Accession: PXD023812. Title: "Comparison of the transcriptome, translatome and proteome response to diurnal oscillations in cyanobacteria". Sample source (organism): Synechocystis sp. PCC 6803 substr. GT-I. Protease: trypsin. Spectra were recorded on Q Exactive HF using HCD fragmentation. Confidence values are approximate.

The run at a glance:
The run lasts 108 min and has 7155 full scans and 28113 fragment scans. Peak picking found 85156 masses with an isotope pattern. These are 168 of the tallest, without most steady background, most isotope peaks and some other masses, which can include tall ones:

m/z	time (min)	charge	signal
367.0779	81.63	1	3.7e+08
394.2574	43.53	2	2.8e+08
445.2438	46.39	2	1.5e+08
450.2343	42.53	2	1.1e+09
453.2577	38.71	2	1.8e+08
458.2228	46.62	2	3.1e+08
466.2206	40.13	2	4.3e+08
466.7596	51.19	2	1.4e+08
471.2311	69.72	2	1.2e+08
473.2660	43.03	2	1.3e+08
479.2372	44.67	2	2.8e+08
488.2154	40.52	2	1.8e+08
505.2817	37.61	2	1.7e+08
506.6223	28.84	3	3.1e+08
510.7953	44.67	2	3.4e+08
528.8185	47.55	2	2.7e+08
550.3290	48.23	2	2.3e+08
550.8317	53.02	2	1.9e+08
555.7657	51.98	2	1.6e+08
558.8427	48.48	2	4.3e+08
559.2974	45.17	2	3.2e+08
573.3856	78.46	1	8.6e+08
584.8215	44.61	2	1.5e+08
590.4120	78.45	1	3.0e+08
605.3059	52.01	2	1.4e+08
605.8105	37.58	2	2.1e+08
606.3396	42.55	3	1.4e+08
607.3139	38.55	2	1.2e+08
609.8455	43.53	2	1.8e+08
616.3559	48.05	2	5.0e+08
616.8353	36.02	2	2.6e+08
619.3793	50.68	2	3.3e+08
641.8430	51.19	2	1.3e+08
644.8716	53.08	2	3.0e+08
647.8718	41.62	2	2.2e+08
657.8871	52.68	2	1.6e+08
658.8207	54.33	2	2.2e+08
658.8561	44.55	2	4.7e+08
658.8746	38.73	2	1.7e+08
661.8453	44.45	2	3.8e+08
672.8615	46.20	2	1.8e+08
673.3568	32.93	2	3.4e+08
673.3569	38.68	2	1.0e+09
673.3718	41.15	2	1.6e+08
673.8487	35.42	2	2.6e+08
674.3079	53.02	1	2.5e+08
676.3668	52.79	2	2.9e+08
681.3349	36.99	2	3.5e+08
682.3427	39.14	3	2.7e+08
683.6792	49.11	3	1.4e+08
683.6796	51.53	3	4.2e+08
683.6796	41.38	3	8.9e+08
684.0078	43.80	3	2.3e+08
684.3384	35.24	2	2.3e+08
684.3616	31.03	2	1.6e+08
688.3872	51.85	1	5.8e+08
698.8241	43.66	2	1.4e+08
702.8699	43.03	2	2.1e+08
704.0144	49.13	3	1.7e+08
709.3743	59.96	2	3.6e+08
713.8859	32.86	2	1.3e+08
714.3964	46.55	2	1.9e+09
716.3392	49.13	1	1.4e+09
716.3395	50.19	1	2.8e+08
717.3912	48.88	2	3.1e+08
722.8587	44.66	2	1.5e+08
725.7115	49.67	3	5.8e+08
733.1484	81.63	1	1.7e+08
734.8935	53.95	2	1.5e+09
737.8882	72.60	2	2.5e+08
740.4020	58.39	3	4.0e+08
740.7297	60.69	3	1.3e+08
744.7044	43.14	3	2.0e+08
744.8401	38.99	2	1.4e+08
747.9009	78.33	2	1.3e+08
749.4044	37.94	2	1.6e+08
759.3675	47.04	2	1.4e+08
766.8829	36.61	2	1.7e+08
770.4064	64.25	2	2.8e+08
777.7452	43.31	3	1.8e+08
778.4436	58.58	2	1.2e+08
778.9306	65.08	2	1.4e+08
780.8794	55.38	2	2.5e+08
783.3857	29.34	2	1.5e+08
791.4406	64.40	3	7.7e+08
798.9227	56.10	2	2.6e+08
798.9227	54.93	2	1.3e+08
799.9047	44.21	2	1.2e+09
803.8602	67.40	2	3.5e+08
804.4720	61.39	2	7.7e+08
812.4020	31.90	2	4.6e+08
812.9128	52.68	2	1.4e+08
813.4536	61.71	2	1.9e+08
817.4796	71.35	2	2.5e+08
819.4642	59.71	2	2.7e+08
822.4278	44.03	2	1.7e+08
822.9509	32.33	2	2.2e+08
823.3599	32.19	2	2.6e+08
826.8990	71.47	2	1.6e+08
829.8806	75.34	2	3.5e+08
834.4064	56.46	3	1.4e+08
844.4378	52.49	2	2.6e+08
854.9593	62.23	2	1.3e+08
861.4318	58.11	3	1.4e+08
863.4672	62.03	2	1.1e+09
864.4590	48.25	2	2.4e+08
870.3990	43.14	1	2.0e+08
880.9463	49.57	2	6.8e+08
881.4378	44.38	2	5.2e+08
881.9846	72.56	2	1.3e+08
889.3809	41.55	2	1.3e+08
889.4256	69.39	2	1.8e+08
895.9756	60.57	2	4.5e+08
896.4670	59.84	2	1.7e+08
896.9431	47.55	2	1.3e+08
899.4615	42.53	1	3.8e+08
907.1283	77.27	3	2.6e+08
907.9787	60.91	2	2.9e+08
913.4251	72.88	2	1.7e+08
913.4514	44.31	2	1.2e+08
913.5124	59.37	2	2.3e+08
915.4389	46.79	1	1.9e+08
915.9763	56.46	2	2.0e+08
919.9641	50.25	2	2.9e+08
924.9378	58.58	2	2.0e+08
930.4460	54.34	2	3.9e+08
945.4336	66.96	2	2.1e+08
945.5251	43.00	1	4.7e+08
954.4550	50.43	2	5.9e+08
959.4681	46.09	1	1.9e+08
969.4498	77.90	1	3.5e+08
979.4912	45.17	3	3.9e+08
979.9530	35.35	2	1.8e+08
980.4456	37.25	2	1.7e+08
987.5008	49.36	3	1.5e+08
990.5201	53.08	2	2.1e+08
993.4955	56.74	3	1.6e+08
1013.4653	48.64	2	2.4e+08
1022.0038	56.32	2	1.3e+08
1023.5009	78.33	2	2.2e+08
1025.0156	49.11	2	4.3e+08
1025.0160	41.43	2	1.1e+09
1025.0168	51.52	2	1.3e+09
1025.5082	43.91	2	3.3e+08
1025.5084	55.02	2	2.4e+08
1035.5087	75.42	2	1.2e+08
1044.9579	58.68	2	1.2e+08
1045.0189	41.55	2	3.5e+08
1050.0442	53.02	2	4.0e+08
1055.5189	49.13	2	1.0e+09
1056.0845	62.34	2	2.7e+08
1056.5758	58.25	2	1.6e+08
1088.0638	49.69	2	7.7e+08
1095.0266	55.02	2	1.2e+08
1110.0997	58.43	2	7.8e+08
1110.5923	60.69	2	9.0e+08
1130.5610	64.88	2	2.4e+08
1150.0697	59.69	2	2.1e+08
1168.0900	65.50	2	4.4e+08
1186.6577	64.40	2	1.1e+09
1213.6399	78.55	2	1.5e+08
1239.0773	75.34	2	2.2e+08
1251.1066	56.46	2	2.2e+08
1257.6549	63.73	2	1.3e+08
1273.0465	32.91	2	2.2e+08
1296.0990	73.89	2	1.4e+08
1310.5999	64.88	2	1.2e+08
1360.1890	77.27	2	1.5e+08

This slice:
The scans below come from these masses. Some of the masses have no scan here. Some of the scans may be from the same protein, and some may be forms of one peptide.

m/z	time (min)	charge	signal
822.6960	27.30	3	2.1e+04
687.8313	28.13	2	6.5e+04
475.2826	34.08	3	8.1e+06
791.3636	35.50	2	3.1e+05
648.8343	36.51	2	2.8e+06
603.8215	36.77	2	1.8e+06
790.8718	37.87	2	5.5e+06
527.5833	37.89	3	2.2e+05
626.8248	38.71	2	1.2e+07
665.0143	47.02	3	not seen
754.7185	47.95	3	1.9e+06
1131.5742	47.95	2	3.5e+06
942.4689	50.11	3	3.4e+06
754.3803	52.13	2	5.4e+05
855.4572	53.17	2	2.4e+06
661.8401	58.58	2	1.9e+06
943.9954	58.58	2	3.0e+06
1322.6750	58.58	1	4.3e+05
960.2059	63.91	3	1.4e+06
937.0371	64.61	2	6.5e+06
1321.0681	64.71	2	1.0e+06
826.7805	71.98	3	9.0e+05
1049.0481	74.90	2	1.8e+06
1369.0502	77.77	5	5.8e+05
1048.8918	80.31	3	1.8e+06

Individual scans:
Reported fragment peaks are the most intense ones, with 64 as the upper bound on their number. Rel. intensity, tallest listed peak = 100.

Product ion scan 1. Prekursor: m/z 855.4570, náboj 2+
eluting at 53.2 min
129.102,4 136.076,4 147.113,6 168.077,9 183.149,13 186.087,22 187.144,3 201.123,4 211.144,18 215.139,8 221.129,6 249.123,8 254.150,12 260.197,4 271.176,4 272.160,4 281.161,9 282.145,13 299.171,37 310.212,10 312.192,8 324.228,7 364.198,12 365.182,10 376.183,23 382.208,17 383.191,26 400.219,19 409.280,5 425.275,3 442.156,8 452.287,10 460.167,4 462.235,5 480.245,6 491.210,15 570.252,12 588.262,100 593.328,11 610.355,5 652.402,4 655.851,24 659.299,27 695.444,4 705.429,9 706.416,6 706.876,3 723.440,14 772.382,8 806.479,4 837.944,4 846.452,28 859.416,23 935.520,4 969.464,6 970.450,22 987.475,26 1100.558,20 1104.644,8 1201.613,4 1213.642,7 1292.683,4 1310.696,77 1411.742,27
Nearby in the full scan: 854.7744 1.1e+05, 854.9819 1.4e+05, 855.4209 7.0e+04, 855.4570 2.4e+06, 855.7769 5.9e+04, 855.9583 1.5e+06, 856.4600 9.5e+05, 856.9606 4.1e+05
Proposed peptide: QGITPLIQSLAPN[Deamidated]GGDK
Confidence: confident, 99%
Source protein: Arginine biosynthesis bifunctional protein ArgJ (argJ, P74122)
Explained peaks: y1 at 147.113, y4 at 376.183, y5 at 491.210, y6 at 588.262, y7 at 659.299, y8 at 772.382, y9 at 859.416, y10 at 987.475, y11 at 1100.558, y12 at 1213.642, y13 at 1310.696, y13++ at 655.851, y14 at 1411.742, b2 at 186.087, b3 at 299.171, b4 at 400.219, b6 at 610.355, b7 at 723.440, y1-H2O at 129.102, y6-H2O at 570.252, y10-H2O at 969.464, y10-NH3 at 970.450, y13-H2O at 1292.683, b2-H2O at 168.077, b3-H2O at 281.161, b3-NH3 at 282.145, b4-H2O at 382.208, b4-NH3 at 383.191, b5-NH3 at 480.245, b6-NH3 at 593.328, b7-H2O at 705.429, b7-NH3 at 706.416, b11-H2O at 1104.644, a3 at 271.176, a7 at 695.444, precursor-H2O++ at 846.452, int. PL-CO at 183.149, int. IT-CO at 187.144, int. SL at 201.123, int. PL at 211.144, int. IT at 215.139, int. GIT-H2O at 254.150, int. GIT at 272.160, int. ITP at 312.192, int. PLI at 324.228, int. ITPL at 425.275, int. PN[Deamidated]GGD at 442.156, int. PLIQ at 452.287, int. PLIQSL at 652.402

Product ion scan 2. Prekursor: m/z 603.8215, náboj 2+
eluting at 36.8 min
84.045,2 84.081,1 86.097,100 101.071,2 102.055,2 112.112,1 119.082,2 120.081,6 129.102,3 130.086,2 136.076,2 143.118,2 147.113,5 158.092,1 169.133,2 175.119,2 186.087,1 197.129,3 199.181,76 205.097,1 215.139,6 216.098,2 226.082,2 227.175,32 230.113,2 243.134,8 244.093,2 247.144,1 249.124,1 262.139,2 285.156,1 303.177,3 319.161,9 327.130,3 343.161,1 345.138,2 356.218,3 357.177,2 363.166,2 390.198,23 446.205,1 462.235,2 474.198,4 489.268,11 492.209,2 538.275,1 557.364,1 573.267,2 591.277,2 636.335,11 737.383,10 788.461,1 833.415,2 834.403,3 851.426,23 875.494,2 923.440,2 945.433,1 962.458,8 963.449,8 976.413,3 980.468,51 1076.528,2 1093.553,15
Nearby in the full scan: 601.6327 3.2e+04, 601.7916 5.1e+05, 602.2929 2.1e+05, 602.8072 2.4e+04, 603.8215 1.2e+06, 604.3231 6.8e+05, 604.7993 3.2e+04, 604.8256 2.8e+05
Proposed peptide: ILENTFVAGDK
Confidence: confident, 99%
Source protein: Chaperone protein ClpB 1 (clpB1, P74459)
Explained peaks: y1 at 147.113, y2 at 262.139, y3 at 319.161, y4 at 390.198, y5 at 489.268, y6 at 636.335, y7 at 737.383, y8 at 851.426, y9 at 980.468, y10 at 1093.553, b2 at 227.175, b3 at 356.218, y1-H2O at 129.102, y1-NH3 at 130.086, y8-H2O at 833.415, y8-NH3 at 834.403, y9-H2O at 962.458, y9-NH3 at 963.449, y10-NH3 at 1076.528, y10-H2O++ at 538.275, a2 at 199.181, int. LE-CO at 215.139, int. NT at 216.098, int. EN-H2O at 226.082, int. LE at 243.134, int. EN at 244.093, int. FV at 247.144, int. TF at 249.124, int. ENT-H2O at 327.130, int. VAGD at 343.161, int. ENT at 345.138, int. LEN at 357.177, int. NTF at 363.166, int. NTFV at 462.235, int. ENTF at 492.209, immonium E-H2O at 84.045, immonium K-NH3 at 84.081, immonium L/I at 86.097, immonium E at 102.055, immonium F at 120.081

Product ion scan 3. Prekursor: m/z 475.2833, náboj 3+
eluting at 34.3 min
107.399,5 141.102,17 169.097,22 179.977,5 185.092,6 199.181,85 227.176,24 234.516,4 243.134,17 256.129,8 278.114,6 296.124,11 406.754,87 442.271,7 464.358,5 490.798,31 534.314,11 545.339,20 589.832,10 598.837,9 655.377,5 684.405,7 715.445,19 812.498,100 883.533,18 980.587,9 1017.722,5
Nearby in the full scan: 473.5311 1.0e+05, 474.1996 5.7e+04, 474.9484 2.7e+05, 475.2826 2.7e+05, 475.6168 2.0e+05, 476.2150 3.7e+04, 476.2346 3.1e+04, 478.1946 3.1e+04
Proposed peptide: no peptide assigned
Seems to contain ions of: LLESPAPGIIERK, 3+, precursor 474.95. Ions: b2 at 227.176, y4 at 545.339, y6 at 715.445, y7 at 812.498, y8 at 883.533, y9 at 980.587

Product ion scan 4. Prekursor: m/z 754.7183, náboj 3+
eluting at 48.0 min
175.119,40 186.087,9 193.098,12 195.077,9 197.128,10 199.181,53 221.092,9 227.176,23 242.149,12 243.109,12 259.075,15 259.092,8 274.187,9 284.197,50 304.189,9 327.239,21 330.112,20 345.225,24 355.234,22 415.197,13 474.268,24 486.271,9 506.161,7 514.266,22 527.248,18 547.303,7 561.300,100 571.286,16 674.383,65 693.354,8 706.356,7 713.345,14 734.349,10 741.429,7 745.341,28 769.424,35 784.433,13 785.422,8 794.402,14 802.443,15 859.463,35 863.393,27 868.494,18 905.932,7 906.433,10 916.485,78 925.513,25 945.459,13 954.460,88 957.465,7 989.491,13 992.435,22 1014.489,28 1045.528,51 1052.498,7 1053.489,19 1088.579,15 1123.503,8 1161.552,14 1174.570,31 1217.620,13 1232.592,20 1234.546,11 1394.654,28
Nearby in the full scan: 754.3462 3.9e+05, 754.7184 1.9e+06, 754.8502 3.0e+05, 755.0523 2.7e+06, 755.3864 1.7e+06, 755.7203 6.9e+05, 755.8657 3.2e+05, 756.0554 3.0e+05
Proposed peptide: LIGAPPGYVGYEEGGQLSEAVR
Confidence: confident, 99%
Source protein: Chaperone protein ClpB 1 (clpB1, P74459)
Explained peaks: y1 at 175.119, y2 at 274.187, y3 at 345.225, y4 at 474.268, y5 at 561.300, y6 at 674.383, y7 at 802.443, y8 at 859.463, y9 at 916.485, y10 at 1045.528, y11 at 1174.570, y13 at 1394.654, y17++ at 905.932, y18++ at 954.460, b2 at 227.176, b3 at 284.197, b4 at 355.234, b8 at 769.424, b9 at 868.494, b10 at 925.513, b11 at 1088.579, b12 at 1217.620, y7-H2O at 784.433, y7-NH3 at 785.422, y10-H2O++ at 514.266, y18-H2O++ at 945.459, a2 at 199.181, a4 at 327.239, a8 at 741.429, int. GQ at 186.087, int. GY-CO at 193.098, int. GY at 221.092, int. QL at 242.149, int. GGQ at 243.109, int. EE at 259.092, int. PPGY at 415.197, int. PPGYVG at 571.286, y17++ 13C at 906.433

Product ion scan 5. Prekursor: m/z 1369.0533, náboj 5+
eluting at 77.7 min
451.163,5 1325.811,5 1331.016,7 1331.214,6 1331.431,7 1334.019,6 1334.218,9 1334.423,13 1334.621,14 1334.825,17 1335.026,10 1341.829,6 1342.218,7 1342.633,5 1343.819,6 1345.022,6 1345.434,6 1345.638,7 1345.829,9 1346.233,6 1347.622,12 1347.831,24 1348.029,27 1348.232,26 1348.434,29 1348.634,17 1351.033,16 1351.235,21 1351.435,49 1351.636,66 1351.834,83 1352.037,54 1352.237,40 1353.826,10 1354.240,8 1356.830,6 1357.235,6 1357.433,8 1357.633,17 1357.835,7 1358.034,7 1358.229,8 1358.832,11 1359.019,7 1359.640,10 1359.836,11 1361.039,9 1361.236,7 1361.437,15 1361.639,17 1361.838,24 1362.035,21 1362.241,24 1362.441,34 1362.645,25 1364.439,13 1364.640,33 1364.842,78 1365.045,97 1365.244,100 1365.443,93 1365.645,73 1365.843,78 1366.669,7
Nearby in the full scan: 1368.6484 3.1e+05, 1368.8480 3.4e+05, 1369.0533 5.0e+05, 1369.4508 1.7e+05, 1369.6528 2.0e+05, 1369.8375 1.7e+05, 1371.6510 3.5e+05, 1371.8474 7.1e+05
Proposed peptide: no confident match

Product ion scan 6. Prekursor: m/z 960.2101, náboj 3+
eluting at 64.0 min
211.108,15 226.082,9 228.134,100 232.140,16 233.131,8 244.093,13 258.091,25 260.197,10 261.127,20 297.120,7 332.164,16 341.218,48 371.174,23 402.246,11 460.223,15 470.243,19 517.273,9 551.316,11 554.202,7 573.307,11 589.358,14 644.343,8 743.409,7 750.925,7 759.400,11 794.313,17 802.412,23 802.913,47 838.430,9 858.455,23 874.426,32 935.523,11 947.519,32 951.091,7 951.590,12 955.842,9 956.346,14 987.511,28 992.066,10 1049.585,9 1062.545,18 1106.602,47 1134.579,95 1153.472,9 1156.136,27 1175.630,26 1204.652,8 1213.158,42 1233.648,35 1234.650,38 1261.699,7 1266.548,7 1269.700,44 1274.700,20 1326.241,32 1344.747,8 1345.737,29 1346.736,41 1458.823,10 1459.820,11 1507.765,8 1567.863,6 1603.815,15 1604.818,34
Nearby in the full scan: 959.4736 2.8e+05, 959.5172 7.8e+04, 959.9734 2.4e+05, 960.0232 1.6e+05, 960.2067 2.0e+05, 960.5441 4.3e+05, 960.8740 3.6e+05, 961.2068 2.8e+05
Proposed peptide: VQILNVNDLAQAVRPIYLPGDSLELK
Confidence: confident, 99%
Source protein: Uncharacterized PIN and TRAM-domain containing protein slr1972 (slr1972, P74117)
Explained peaks: y2 at 260.197, y5 at 589.358, y8 at 858.455, y12 at 1344.747, y13++ at 750.925, y17++ at 935.523, y18++ at 992.066, y19++ at 1049.585, y20++ at 1106.602, y21++ at 1156.136, y22++ at 1213.158, y23++ at 1269.700, y24++ at 1326.241, b2 at 228.134, b3 at 341.218, y22-NH3++ at 1204.652, b2-NH3 at 211.108, b5-NH3 at 551.316, b12-H2O at 1261.699
Further peaks fit a co-eluting peptide: M[Oxidation]LAQLAVLDPAAFSEVVK, 2+, precursor 959.52. Ions: b2 at 261.127, b3 at 332.164, b4 at 460.223, b5 at 573.307, b6 at 644.343, b7 at 743.409, y9 at 947.519, y10 at 1062.545, y11 at 1175.630, y12 at 1274.700, y13 at 1345.737, y14 at 1458.823

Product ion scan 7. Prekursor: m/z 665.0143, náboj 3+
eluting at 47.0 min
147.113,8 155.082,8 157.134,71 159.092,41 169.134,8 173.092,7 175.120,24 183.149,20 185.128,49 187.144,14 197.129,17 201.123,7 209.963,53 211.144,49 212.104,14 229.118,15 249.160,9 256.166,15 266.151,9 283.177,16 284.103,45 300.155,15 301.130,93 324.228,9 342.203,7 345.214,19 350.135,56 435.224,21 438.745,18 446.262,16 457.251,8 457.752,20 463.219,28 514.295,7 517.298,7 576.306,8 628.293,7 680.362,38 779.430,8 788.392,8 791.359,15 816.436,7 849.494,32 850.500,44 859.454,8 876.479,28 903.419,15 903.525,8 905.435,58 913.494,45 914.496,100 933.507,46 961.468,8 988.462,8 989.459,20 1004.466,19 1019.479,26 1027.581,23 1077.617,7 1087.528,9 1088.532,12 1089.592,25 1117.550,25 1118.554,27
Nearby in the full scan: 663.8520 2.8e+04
Proposed peptide: AIAEGADYIGVGPVYATPTK
Confidence: confident, 99%
Source protein: Thiamine-phosphate synthase (thiE, P72965)
Explained peaks: y1 at 147.113, y3 at 345.214, y4 at 446.262, y5 at 517.298, y6 at 680.362, y7 at 779.430, y8 at 876.479, y8++ at 438.745, y9 at 933.507, y11 at 1089.592, b2 at 185.128, b3 at 256.166, b7 at 628.293, b8 at 791.359, b10 at 961.468, b12 at 1117.550, y8-NH3 at 859.454, a2 at 157.134, int. TPT at 300.155, int. ADY at 350.135, int. VYAT at 435.224, int. ADYI at 463.219, b12 13C at 1118.554

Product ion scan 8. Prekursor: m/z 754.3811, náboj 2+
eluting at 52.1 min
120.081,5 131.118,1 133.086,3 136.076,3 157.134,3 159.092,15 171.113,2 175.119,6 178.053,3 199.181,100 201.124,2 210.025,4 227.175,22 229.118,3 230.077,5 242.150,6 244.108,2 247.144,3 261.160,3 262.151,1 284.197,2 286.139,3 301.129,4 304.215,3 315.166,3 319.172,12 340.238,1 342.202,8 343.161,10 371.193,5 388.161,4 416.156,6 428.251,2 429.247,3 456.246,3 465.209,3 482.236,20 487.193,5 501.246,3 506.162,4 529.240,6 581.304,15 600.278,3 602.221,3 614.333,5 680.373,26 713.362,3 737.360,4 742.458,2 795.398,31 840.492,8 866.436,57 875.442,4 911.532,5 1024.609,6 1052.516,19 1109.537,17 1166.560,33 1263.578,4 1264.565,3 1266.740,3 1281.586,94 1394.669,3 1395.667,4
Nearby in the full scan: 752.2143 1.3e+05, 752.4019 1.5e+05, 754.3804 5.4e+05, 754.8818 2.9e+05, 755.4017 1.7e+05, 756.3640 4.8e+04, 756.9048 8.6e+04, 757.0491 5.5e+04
Proposed peptide: LIDGGWADVVYGSR
Confidence: confident, 99%
Source protein: Sll1020 protein (sll1020, P72930)
Explained peaks: y1 at 175.119, y2 at 262.151, y3 at 319.172, y4 at 482.236, y5 at 581.304, y6 at 680.373, y7 at 795.398, y8 at 866.436, y9 at 1052.516, y10 at 1109.537, y11 at 1166.560, y12 at 1281.586, y13 at 1394.669, b2 at 227.175, b3 at 342.202, b5 at 456.246, b7 at 713.362, y4-NH3 at 465.209, y12-H2O at 1263.578, y12-NH3 at 1264.565, a2 at 199.181, a5 at 428.251, int. ID-CO at 201.124, int. ID at 229.118, int. DGG at 230.077, int. GW at 244.108, int. IDG at 286.139, int. GGW at 301.129, int. IDGG at 343.161, int. DGGW at 416.156, immonium Y at 136.076, immonium W at 159.092, y13 13C at 1395.667

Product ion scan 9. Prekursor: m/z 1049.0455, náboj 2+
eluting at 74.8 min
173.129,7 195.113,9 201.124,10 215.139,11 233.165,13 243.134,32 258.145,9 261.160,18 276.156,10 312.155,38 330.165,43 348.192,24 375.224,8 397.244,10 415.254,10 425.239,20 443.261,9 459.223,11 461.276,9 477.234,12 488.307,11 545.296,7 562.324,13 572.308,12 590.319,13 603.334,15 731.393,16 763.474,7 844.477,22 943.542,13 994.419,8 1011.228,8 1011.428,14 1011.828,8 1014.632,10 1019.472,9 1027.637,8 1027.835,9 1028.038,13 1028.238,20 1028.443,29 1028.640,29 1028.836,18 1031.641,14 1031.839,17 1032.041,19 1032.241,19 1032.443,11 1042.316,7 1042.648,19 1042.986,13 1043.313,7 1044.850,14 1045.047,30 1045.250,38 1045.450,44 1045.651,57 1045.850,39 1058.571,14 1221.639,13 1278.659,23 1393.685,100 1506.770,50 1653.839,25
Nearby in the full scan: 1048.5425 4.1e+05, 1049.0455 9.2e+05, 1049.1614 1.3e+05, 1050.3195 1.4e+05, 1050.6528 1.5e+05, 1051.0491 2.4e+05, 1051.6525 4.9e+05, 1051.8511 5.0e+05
Proposed peptide: LESLFLN[Deamidated]GYDVLQDLVEK picked at isotope +1
Confidence: fairly confident, 90%
Source protein: Sensory transduction histidine kinase (slr0073, Q55788)
Explained peaks: y2 at 276.156, y3 at 375.224, y4 at 488.307, y5 at 603.334, y6 at 731.393, y7 at 844.477, y8 at 943.542, y9 at 1058.571, y10 at 1221.639, y11 at 1278.659, y12 at 1393.685, y13 at 1506.770, y14 at 1653.839, b2 at 243.134, b3 at 330.165, b5 at 590.319, y2-H2O at 258.145, b3-H2O at 312.155, b4-H2O at 425.239, b5-H2O at 572.308, a2 at 215.139, a5 at 562.324, int. SL-CO at 173.129, int. SL at 201.124, int. LF-CO at 233.165, int. LF at 261.160, int. SLF at 348.192, int. SLFL at 461.276, int. ESLF at 477.234

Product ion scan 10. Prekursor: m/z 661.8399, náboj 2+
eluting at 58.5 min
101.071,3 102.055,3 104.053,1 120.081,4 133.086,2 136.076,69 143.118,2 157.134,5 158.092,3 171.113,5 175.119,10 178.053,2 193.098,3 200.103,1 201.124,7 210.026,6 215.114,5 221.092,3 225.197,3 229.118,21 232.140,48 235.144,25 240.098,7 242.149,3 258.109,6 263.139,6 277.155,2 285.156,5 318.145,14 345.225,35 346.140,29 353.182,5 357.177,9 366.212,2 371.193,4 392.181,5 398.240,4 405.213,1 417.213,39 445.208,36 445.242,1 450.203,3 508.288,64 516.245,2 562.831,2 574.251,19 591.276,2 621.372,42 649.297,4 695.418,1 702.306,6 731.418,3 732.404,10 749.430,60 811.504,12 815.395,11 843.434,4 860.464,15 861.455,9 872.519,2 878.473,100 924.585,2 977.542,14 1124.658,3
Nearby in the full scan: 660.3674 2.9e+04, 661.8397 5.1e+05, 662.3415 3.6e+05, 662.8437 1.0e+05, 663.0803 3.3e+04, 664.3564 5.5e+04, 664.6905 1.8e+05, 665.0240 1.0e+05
Proposed peptide: [Gln->pyro-Glu]-QAYVEQLYLGR
Confidence: confident, 99%
Source protein: Chaperone protein ClpB 1 (clpB1, P74459)
Explained peaks: y1 at 175.119, y2 at 232.140, y3 at 345.225, y4 at 508.288, y5 at 621.372, y6 at 749.430, y7 at 878.473, y8 at 977.542, b3 at 346.140, b4 at 445.208, b5 at 574.251, b6 at 702.306, b7 at 815.395, y1-NH3 at 158.092, y2-NH3 at 215.114, y6-NH3 at 732.404, y7-H2O at 860.464, y7-NH3 at 861.455, a3 at 318.145, a4 at 417.213, int. VE-CO at 201.124, int. VE at 229.118, int. YV-CO at 235.144, int. EQ-H2O at 240.098, int. QL at 242.149, int. EQ at 258.109, int. YV at 263.139, int. LY at 277.155, int. EQL-H2O at 353.182, int. VEQ at 357.177, int. EQL at 371.193, int. YVE at 392.181, int. QLY at 405.213, immonium Q at 101.071, immonium E at 102.055, immonium Y at 136.076
Further peaks fit a co-eluting peptide: AVNIIPLEVVVR, 2+, precursor 661.41. Ions: b2 at 171.113, b3 at 285.156, b4 at 398.240, y7 at 811.504, y8 at 924.585

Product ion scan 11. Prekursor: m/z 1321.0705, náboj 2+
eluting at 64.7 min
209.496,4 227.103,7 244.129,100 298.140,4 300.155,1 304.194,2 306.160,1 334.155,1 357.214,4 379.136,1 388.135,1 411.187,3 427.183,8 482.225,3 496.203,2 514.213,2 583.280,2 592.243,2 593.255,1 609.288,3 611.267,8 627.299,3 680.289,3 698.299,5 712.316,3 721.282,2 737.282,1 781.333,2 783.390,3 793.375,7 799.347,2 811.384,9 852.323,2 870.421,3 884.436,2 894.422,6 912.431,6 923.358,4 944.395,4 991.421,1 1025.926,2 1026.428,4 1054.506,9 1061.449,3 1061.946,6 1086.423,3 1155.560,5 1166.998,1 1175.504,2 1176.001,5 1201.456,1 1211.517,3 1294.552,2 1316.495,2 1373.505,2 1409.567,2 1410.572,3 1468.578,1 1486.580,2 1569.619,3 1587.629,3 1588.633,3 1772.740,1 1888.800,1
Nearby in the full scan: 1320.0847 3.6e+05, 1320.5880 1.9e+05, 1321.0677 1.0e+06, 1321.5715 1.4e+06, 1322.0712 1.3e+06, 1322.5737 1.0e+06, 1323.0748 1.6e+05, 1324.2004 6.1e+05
Proposed peptide: WFEEEMAYDDGLTPSPEAESLPQ
Confidence: confident, 99%
Source protein: Putative biopolymer transport protein ExbB-like 2 (slr0677, P72941)
Explained peaks: y2 at 244.129, y3 at 357.214, y8 at 870.421, y10 at 1054.506, y11 at 1155.560, b2 at 334.155, b4 at 592.243, b5 at 721.282, b6 at 852.323, b7 at 923.358, b8 at 1086.423, b9 at 1201.456, b11 at 1373.505, b12 at 1486.580, b13 at 1587.629, y2-NH3 at 227.103, y6-NH3 at 627.299, b12-H2O at 1468.578, b13-H2O at 1569.619, a2 at 306.160, int. PEA at 298.140, int. EEE at 388.135, int. PSPE at 411.187, int. PEAE at 427.183, int. PSPEA at 482.225, int. PEAES at 514.213, int. PSPEAE at 611.267, b13 13C at 1588.633

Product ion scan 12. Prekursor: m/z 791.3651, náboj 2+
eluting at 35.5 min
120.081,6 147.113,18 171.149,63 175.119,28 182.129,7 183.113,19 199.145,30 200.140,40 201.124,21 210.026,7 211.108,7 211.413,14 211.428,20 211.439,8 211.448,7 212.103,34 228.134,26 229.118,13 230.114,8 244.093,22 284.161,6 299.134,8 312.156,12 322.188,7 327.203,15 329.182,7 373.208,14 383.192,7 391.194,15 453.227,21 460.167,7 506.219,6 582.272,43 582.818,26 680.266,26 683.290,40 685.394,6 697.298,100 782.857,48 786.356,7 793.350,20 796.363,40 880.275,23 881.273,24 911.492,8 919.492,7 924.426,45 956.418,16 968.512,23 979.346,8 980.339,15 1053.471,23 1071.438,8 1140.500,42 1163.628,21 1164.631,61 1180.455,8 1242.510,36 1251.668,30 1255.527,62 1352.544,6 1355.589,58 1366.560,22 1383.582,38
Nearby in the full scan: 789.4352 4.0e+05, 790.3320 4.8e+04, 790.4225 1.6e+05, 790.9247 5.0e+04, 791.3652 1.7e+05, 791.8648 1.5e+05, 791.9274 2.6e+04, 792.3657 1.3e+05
Proposed peptide: VVQDSEQVN[Deamidated]EMFR
Confidence: confident, 99%
Source protein: Sensory transduction histidine kinase (slr0073, Q55788)
Explained peaks: y1 at 175.119, y2 at 322.188, y3 at 453.227, y4 at 582.272, y5 at 697.298, y6 at 796.363, y7 at 924.426, y8 at 1053.471, y9 at 1140.500, y10 at 1255.527, y11 at 1383.582, b2 at 199.145, b3 at 327.203, b7 at 786.356, y5-NH3 at 680.266, y11-NH3 at 1366.560, y11-H2O++ at 683.290, a2 at 171.149, precursor-NH3++ at 782.857, int. VQ-CO at 200.140, int. VQ at 228.134, int. QD at 244.093, int. QDSE at 460.167, immonium F at 120.081

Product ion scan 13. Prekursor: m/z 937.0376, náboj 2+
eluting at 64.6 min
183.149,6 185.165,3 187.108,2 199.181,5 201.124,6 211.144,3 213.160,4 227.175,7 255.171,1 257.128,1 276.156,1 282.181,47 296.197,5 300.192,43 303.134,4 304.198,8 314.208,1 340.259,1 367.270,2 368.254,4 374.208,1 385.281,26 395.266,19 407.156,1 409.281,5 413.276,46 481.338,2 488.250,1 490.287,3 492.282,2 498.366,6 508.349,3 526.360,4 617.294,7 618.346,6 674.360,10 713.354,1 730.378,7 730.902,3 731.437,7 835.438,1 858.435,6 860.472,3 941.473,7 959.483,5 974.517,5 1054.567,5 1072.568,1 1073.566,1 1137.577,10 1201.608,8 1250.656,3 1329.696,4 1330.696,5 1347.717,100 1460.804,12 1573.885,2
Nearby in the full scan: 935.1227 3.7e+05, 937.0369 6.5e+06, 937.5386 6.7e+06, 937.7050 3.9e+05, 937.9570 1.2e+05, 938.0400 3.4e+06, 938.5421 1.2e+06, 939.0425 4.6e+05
Proposed peptide: LSVIIPIYNEIQTIEK
Confidence: confident, 99%
Source protein: Sll1020 protein (sll1020, P72930)
Explained peaks: y2 at 276.156, y4 at 490.287, y5 at 618.346, y6 at 731.437, y7 at 860.472, y8 at 974.517, y9 at 1137.577, y10 at 1250.656, y11 at 1347.717, y11++ at 674.360, y12 at 1460.804, y12++ at 730.902, y13 at 1573.885, b2 at 201.124, b3 at 300.192, b4 at 413.276, b5 at 526.360, y11-H2O at 1329.696, y11-NH3 at 1330.696, b3-H2O at 282.181, b4-H2O at 395.266, b5-H2O at 508.349, a4 at 385.281, a5 at 498.366, int. IP-CO at 183.149, int. VI-CO at 185.165, int. SV at 187.108, int. II-CO at 199.181, int. IP at 211.144, int. VI at 213.160, int. II at 227.175, int. PIY at 374.208, int. YNE at 407.156, int. PIYN at 488.250, int. PIYNE at 617.294, int. PIYNEI at 730.378

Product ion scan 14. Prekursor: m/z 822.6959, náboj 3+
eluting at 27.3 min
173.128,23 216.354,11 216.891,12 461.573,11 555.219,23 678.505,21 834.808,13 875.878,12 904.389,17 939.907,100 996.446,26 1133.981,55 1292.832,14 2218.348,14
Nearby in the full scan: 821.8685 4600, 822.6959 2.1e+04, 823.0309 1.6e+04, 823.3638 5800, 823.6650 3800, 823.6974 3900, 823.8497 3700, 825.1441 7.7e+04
Proposed peptide: SLNC[Carbamidomethyl]IAGDRPTATPC[Carbamidomethyl]GQC[Carbamidomethyl]ATC[Carbamidomethyl]R
Confidence: tentative, 60%
Source protein: DNA-directed DNA polymerase (dnaX, P73507), if the peptide is right
Explained peaks: y9++ at 555.219, y15++ at 875.878, y16++ at 904.389, y17++ at 939.907, y18++ at 996.446, a2 at 173.128

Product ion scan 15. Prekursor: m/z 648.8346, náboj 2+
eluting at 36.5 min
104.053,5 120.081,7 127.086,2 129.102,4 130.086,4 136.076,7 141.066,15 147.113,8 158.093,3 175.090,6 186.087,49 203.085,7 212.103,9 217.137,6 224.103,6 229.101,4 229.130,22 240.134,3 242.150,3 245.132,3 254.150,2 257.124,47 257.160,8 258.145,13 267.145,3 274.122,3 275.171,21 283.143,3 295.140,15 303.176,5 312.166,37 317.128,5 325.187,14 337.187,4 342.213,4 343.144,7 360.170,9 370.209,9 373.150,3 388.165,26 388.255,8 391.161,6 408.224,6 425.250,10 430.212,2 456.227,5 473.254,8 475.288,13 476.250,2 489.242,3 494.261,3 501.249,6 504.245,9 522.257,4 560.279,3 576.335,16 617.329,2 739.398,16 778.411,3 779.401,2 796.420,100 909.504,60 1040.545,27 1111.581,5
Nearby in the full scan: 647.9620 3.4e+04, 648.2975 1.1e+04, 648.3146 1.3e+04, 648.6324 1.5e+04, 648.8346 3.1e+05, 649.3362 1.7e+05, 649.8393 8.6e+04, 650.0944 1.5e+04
Proposed peptide: GGAAMLGYTSIQK
Confidence: confident, 99%
Source protein: Sensory transduction histidine kinase (slr0073, Q55788)
Explained peaks: y1 at 147.113, y2 at 275.171, y3 at 388.255, y4 at 475.288, y5 at 576.335, y6 at 739.398, y7 at 796.420, y8 at 909.504, y9 at 1040.545, y10 at 1111.581, b3 at 186.087, b4 at 257.124, b5 at 388.165, b6 at 501.249, y1-H2O at 129.102, y1-NH3 at 130.086, y2-H2O at 257.160, y2-NH3 at 258.145, y7-H2O at 778.411, a3 at 158.093, a4 at 229.130, a5 at 360.170, a6 at 473.254, int. AM-CO at 175.090, int. AM at 203.085, int. ML-CO at 217.137, int. IQ at 242.150, int. ML at 245.132, int. AAM at 274.122, immonium M at 104.053, immonium Y at 136.076

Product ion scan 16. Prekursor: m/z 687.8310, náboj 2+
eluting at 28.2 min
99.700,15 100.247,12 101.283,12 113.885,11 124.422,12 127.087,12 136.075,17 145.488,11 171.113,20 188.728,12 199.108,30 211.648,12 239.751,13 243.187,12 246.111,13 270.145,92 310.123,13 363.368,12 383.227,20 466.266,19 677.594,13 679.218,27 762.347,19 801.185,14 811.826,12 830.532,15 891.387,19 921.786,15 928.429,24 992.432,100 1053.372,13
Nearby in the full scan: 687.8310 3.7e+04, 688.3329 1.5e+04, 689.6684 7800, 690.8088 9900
Proposed peptide: [Delta:H(2)C(2)]-TAAITEM[Oxidation]GPNAEK
Confidence: tentative, 40%
Source protein: Arginine biosynthesis bifunctional protein ArgJ (argJ, P74122), if the peptide is right
Explained peaks: y7 at 762.347, y8 at 891.387, y9 at 992.432, b2 at 199.108, b3 at 270.145, b4 at 383.227, b5-H2O at 466.266, a2 at 171.113

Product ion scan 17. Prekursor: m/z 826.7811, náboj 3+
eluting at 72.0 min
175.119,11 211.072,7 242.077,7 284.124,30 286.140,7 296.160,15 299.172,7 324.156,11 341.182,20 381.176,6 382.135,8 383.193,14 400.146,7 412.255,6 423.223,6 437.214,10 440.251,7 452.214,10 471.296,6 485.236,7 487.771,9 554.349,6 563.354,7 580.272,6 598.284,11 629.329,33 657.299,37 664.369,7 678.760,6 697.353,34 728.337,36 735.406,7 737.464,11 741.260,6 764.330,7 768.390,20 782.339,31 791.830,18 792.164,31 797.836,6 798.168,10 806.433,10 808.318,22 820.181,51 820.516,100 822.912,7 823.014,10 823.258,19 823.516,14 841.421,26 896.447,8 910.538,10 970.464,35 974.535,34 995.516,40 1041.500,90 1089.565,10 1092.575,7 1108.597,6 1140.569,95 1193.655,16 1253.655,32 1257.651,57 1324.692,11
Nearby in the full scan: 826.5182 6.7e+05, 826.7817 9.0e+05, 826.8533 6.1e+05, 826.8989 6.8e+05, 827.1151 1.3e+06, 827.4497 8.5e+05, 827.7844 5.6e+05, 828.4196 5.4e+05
Proposed peptide: [Gln->pyro-Glu]-QLASSQVAQVLIPADPAAAASVLM[Oxidation]K
Confidence: confident, 99%
Source protein: Sensory transduction histidine kinase (slr0073, Q55788)
Explained peaks: y6 at 664.369, y7 at 735.406, y10 at 974.535, y10++ at 487.771, y11 at 1089.565, y13 at 1257.651, y13++ at 629.329, b3 at 296.160, b4 at 383.193, b6 at 598.284, b7 at 697.353, b8 at 768.390, b9 at 896.447, b10 at 995.516, b11 at 1108.597, y10-CH4SO at 910.538, y13-CH4SO at 1193.655, b5-H2O at 452.214, b6-H2O at 580.272, int. PAD at 284.124, int. QVA at 299.172, int. PADP at 381.176, int. AQVL at 412.255

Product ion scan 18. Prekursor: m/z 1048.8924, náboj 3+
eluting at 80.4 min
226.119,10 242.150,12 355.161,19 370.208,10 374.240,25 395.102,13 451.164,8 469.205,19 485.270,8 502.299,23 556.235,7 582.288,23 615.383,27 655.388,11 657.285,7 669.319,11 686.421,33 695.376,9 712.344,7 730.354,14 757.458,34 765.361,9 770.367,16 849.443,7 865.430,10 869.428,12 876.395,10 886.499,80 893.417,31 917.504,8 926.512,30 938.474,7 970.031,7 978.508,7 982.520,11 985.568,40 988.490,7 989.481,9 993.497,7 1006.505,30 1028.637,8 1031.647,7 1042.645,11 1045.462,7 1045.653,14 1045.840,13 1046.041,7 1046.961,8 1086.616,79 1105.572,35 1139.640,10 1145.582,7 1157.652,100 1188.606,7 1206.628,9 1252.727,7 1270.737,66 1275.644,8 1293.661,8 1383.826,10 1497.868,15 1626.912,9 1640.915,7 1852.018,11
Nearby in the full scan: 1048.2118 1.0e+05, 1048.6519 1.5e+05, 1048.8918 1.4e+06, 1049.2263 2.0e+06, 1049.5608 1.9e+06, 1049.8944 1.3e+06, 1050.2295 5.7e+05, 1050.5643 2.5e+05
Proposed peptide: LQQC[Carbamidomethyl]SLYLVTSPQENLLATVEAALQGGLK
Confidence: confident, 99%
Source protein: Thiamine-phosphate synthase (thiE, P72965)
Explained peaks: y4 at 374.240, y5 at 502.299, y6 at 615.383, y7 at 686.421, y8 at 757.458, y9 at 886.499, y10 at 985.568, y11 at 1086.616, y12 at 1157.652, y13 at 1270.737, y14 at 1383.826, y15 at 1497.868, y16 at 1626.912, y18 at 1852.018, y18++ at 926.512, y19++ at 970.031, b2 at 242.150, b3 at 370.208, b6 at 730.354, b7 at 893.417, b8 at 1006.505, b9 at 1105.572, b10 at 1206.628, b11 at 1293.661, y5-NH3 at 485.270, y12-H2O at 1139.640, y13-H2O at 1252.727, y18-H2O++ at 917.504, b6-H2O at 712.344, b7-NH3 at 876.395, b8-H2O at 988.490, b8-NH3 at 989.481, b10-H2O at 1188.606, b11-H2O at 1275.644, a7 at 865.430, a8 at 978.508, int. PQ at 226.119, int. PQE at 355.161, int. PQEN at 469.205, int. PQENL at 582.288, int. PQENLL at 695.376

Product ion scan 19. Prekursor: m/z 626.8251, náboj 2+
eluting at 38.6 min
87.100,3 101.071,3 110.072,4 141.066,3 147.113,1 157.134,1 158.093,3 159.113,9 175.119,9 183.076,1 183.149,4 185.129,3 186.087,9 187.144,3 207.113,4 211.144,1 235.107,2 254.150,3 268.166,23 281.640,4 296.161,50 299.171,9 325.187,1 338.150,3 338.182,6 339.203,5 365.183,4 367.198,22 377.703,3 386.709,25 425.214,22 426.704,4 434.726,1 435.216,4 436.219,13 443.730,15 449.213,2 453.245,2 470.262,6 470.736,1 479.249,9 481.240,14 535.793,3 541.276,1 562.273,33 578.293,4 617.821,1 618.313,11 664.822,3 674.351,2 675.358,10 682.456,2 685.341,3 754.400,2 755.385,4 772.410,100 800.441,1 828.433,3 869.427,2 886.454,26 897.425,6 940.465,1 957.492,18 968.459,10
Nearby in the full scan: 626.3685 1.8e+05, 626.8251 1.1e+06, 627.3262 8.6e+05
Proposed peptide: [Gln->pyro-Glu]-QAIANPLHSYR
Confidence: confident, 99%
Source protein: Sensory transduction histidine kinase (slr0073, Q55788)
Explained peaks: y1 at 175.119, y2 at 338.182, y3 at 425.214, y4 at 562.273, y5 at 675.358, y6 at 772.410, y6++ at 386.709, y7 at 886.454, y7++ at 443.730, y8 at 957.492, y8++ at 479.249, y9++ at 535.793, b2 at 183.076, b3 at 296.161, b4 at 367.198, b5 at 481.240, b6 at 578.293, b8 at 828.433, y1-NH3 at 158.093, y6-H2O at 754.400, y6-NH3 at 755.385, y6-H2O++ at 377.703, y7-NH3 at 869.427, y7-H2O++ at 434.726, y7-NH3++ at 435.216, y8-NH3 at 940.465, y8-NH3++ at 470.736, b7-NH3 at 674.351, a3 at 268.166, a4 at 339.203, a5 at 453.245, a8 at 800.441, precursor-H2O++ at 617.821, precursor-NH3++ at 618.313, int. AI-CO at 157.134, int. PL-CO at 183.149, int. AI at 185.129, int. AN at 186.087, int. PL at 211.144, int. IAN at 299.171, int. NPL at 325.187, immonium Q at 101.071, immonium H at 110.072

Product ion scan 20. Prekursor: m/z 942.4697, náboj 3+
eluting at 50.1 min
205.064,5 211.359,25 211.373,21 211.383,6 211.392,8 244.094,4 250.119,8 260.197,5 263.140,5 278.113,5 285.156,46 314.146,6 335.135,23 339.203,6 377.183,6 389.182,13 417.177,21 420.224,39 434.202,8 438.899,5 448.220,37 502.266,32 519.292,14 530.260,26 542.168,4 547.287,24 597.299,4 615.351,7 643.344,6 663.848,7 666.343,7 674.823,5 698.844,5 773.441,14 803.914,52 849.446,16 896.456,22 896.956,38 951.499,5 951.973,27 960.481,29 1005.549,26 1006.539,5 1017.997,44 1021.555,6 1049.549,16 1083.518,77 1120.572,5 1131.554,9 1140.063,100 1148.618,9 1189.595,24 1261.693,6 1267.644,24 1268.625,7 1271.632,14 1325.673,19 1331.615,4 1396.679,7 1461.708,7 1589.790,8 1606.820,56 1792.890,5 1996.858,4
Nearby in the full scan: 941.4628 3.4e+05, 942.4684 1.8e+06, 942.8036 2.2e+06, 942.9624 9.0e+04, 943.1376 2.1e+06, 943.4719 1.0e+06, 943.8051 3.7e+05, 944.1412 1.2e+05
Proposed peptide: LGNYVLMDQGQPLEFDRPGASNYLK
Confidence: confident, 99%
Source protein: Arginine biosynthesis bifunctional protein ArgJ (argJ, P74122)
Explained peaks: y2 at 260.197, y8 at 849.446, y9 at 1005.549, y10 at 1120.572, y11 at 1267.644, y12 at 1396.679, y12++ at 698.844, y14 at 1606.820, y14++ at 803.914, y16++ at 896.456, y17++ at 960.481, y18++ at 1017.997, y19++ at 1083.518, y20++ at 1140.063, y21++ at 1189.595, b3 at 285.156, b4 at 448.220, b5 at 547.287, y4-H2O at 519.292, y14-NH3 at 1589.790, y17-NH3++ at 951.973, y20-NH3++ at 1131.554, b5-NH3 at 530.260, b6-NH3 at 643.344, a4 at 420.224, int. DQ at 244.094, int. NY-CO at 250.119, int. YV at 263.140, int. NY at 278.113, int. QGQ at 314.146, int. GNY at 335.135, int. QPL at 339.203, int. NYV at 377.183, int. GNYV at 434.202, y16++ 13C at 896.956

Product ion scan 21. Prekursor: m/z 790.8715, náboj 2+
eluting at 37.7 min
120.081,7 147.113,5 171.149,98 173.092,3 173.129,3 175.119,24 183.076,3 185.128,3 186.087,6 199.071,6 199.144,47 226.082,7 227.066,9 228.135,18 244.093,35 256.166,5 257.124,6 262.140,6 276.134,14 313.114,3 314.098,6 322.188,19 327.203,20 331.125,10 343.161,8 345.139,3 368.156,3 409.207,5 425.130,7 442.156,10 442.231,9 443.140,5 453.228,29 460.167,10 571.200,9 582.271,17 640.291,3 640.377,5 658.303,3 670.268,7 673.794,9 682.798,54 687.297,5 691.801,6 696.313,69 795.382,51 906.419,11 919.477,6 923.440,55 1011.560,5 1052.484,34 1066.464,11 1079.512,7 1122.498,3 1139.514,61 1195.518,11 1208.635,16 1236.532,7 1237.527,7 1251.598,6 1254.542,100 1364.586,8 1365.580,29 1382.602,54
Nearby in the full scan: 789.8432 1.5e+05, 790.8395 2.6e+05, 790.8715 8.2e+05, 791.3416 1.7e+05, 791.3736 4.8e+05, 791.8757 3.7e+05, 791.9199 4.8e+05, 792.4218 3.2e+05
Relative to scan 12, the neutral mass is about 0.99 Da lighter. The peaks in common include that scan's b2, b3, y1, y2, y3 and y4. Shifted by that mass: scan 12's y5 to 696.313, y6 to 795.382, y7 to 923.440, y8 to 1052.484, y9 to 1139.514.
Proposed peptide: VVQDSEQVNEMFR
Confidence: confident, 99%
Source protein: Sensory transduction histidine kinase (slr0073, Q55788)
Explained peaks: y1 at 175.119, y2 at 322.188, y3 at 453.228, y4 at 582.271, y5 at 696.313, y6 at 795.382, y7 at 923.440, y8 at 1052.484, y9 at 1139.514, y10 at 1254.542, y11 at 1382.602, y11++ at 691.801, b2 at 199.144, b3 at 327.203, b4 at 442.231, b6 at 658.303, y7-NH3 at 906.419, y9-NH3 at 1122.498, y10-H2O at 1236.532, y11-H2O at 1364.586, y11-NH3 at 1365.580, y11-H2O++ at 682.798, b6-H2O at 640.291, a2 at 171.149, int. VQ at 228.135, int. QD at 244.093, int. QDS-H2O at 313.114, int. QDS at 331.125, int. VQD at 343.161, int. SEQ at 345.139, int. QDSE at 460.167, immonium F at 120.081, y10-H2O 13C at 1237.527

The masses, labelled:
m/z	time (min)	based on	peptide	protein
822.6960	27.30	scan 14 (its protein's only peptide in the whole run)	SLNC[Carbamidomethyl]IAGDRPTATPC[Carbamidomethyl]GQC[Carbamidomethyl]ATC[Carbamidomethyl]R (uncertain)	dnaX, if the peptide is right (rests on one peptide)
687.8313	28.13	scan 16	[Delta:H(2)C(2)]-TAAITEM[Oxidation]GPNAEK (only a guess)	argJ, if the peptide is right
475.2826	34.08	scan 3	no label	-
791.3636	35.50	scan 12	VVQDSEQVN[Deamidated]EMFR	Sensory transduction histidine kinase (Q55788)
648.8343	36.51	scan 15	GGAAMLGYTSIQK	Sensory transduction histidine kinase (Q55788)
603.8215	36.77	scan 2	ILENTFVAGDK	clpB1
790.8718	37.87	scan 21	VVQDSEQVNEMFR	Sensory transduction histidine kinase (Q55788)
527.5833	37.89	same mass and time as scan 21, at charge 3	VVQDSEQVNEMFR	Sensory transduction histidine kinase (Q55788)
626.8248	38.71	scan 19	[Gln->pyro-Glu]-QAIANPLHSYR	Sensory transduction histidine kinase (Q55788)
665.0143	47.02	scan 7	AIAEGADYIGVGPVYATPTK	thiE
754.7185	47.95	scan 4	LIGAPPGYVGYEEGGQLSEAVR	clpB1
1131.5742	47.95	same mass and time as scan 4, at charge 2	LIGAPPGYVGYEEGGQLSEAVR	clpB1
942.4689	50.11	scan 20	LGNYVLMDQGQPLEFDRPGASNYLK	argJ
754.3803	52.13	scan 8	LIDGGWADVVYGSR	Sll1020 protein (P72930)
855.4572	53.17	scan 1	QGITPLIQSLAPN[Deamidated]GGDK	argJ
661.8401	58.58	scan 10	[Gln->pyro-Glu]-QAYVEQLYLGR	clpB1
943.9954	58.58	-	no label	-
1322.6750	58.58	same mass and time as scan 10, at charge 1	[Gln->pyro-Glu]-QAYVEQLYLGR	clpB1
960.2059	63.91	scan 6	VQILNVNDLAQAVRPIYLPGDSLELK	slr1972
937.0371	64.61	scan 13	LSVIIPIYNEIQTIEK	Sll1020 protein (P72930)
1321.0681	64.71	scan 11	WFEEEMAYDDGLTPSPEAESLPQ	slr0677
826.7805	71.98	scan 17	[Gln->pyro-Glu]-QLASSQVAQVLIPADPAAAASVLM[Oxidation]K	Sensory transduction histidine kinase (Q55788)
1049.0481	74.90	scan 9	LESLFLN[Deamidated]GYDVLQDLVEK picked at isotope +1	Sensory transduction histidine kinase (Q55788)
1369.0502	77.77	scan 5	no label	-
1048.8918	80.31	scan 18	LQQC[Carbamidomethyl]SLYLVTSPQENLLATVEAALQGGLK	thiE

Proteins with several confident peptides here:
- Scans 1 and 20: 2 peptides of Arginine biosynthesis bifunctional protein ArgJ (argJ, P74122). These scans cover residues 131-147 and 343-367 of its 413 residues. Scan 16 may belong here too.
- Scans 2, 4 and 10: 3 peptides of Chaperone protein ClpB 1 (clpB1, P74459). These scans cover residues 77-87, 661-682 and 849-859 of its 898 residues.
- Scans 7 and 18: 2 peptides of Thiamine-phosphate synthase (thiE, P72965). These scans cover residues 140-168 and 252-271 of its 343 residues.
- Scans 8 and 13: 2 peptides of Sll1020 protein (sll1020, P72930). These scans cover residues 24-39 and 167-180 of its 294 residues.
- Scans 9, 12, 15, 17, 19 and 21: 5 peptides of Sensory transduction histidine kinase (slr0073, Q55788). These scans cover residues 44-56, 63-75, 98-115, 230-240 and 273-297 of its 315 residues.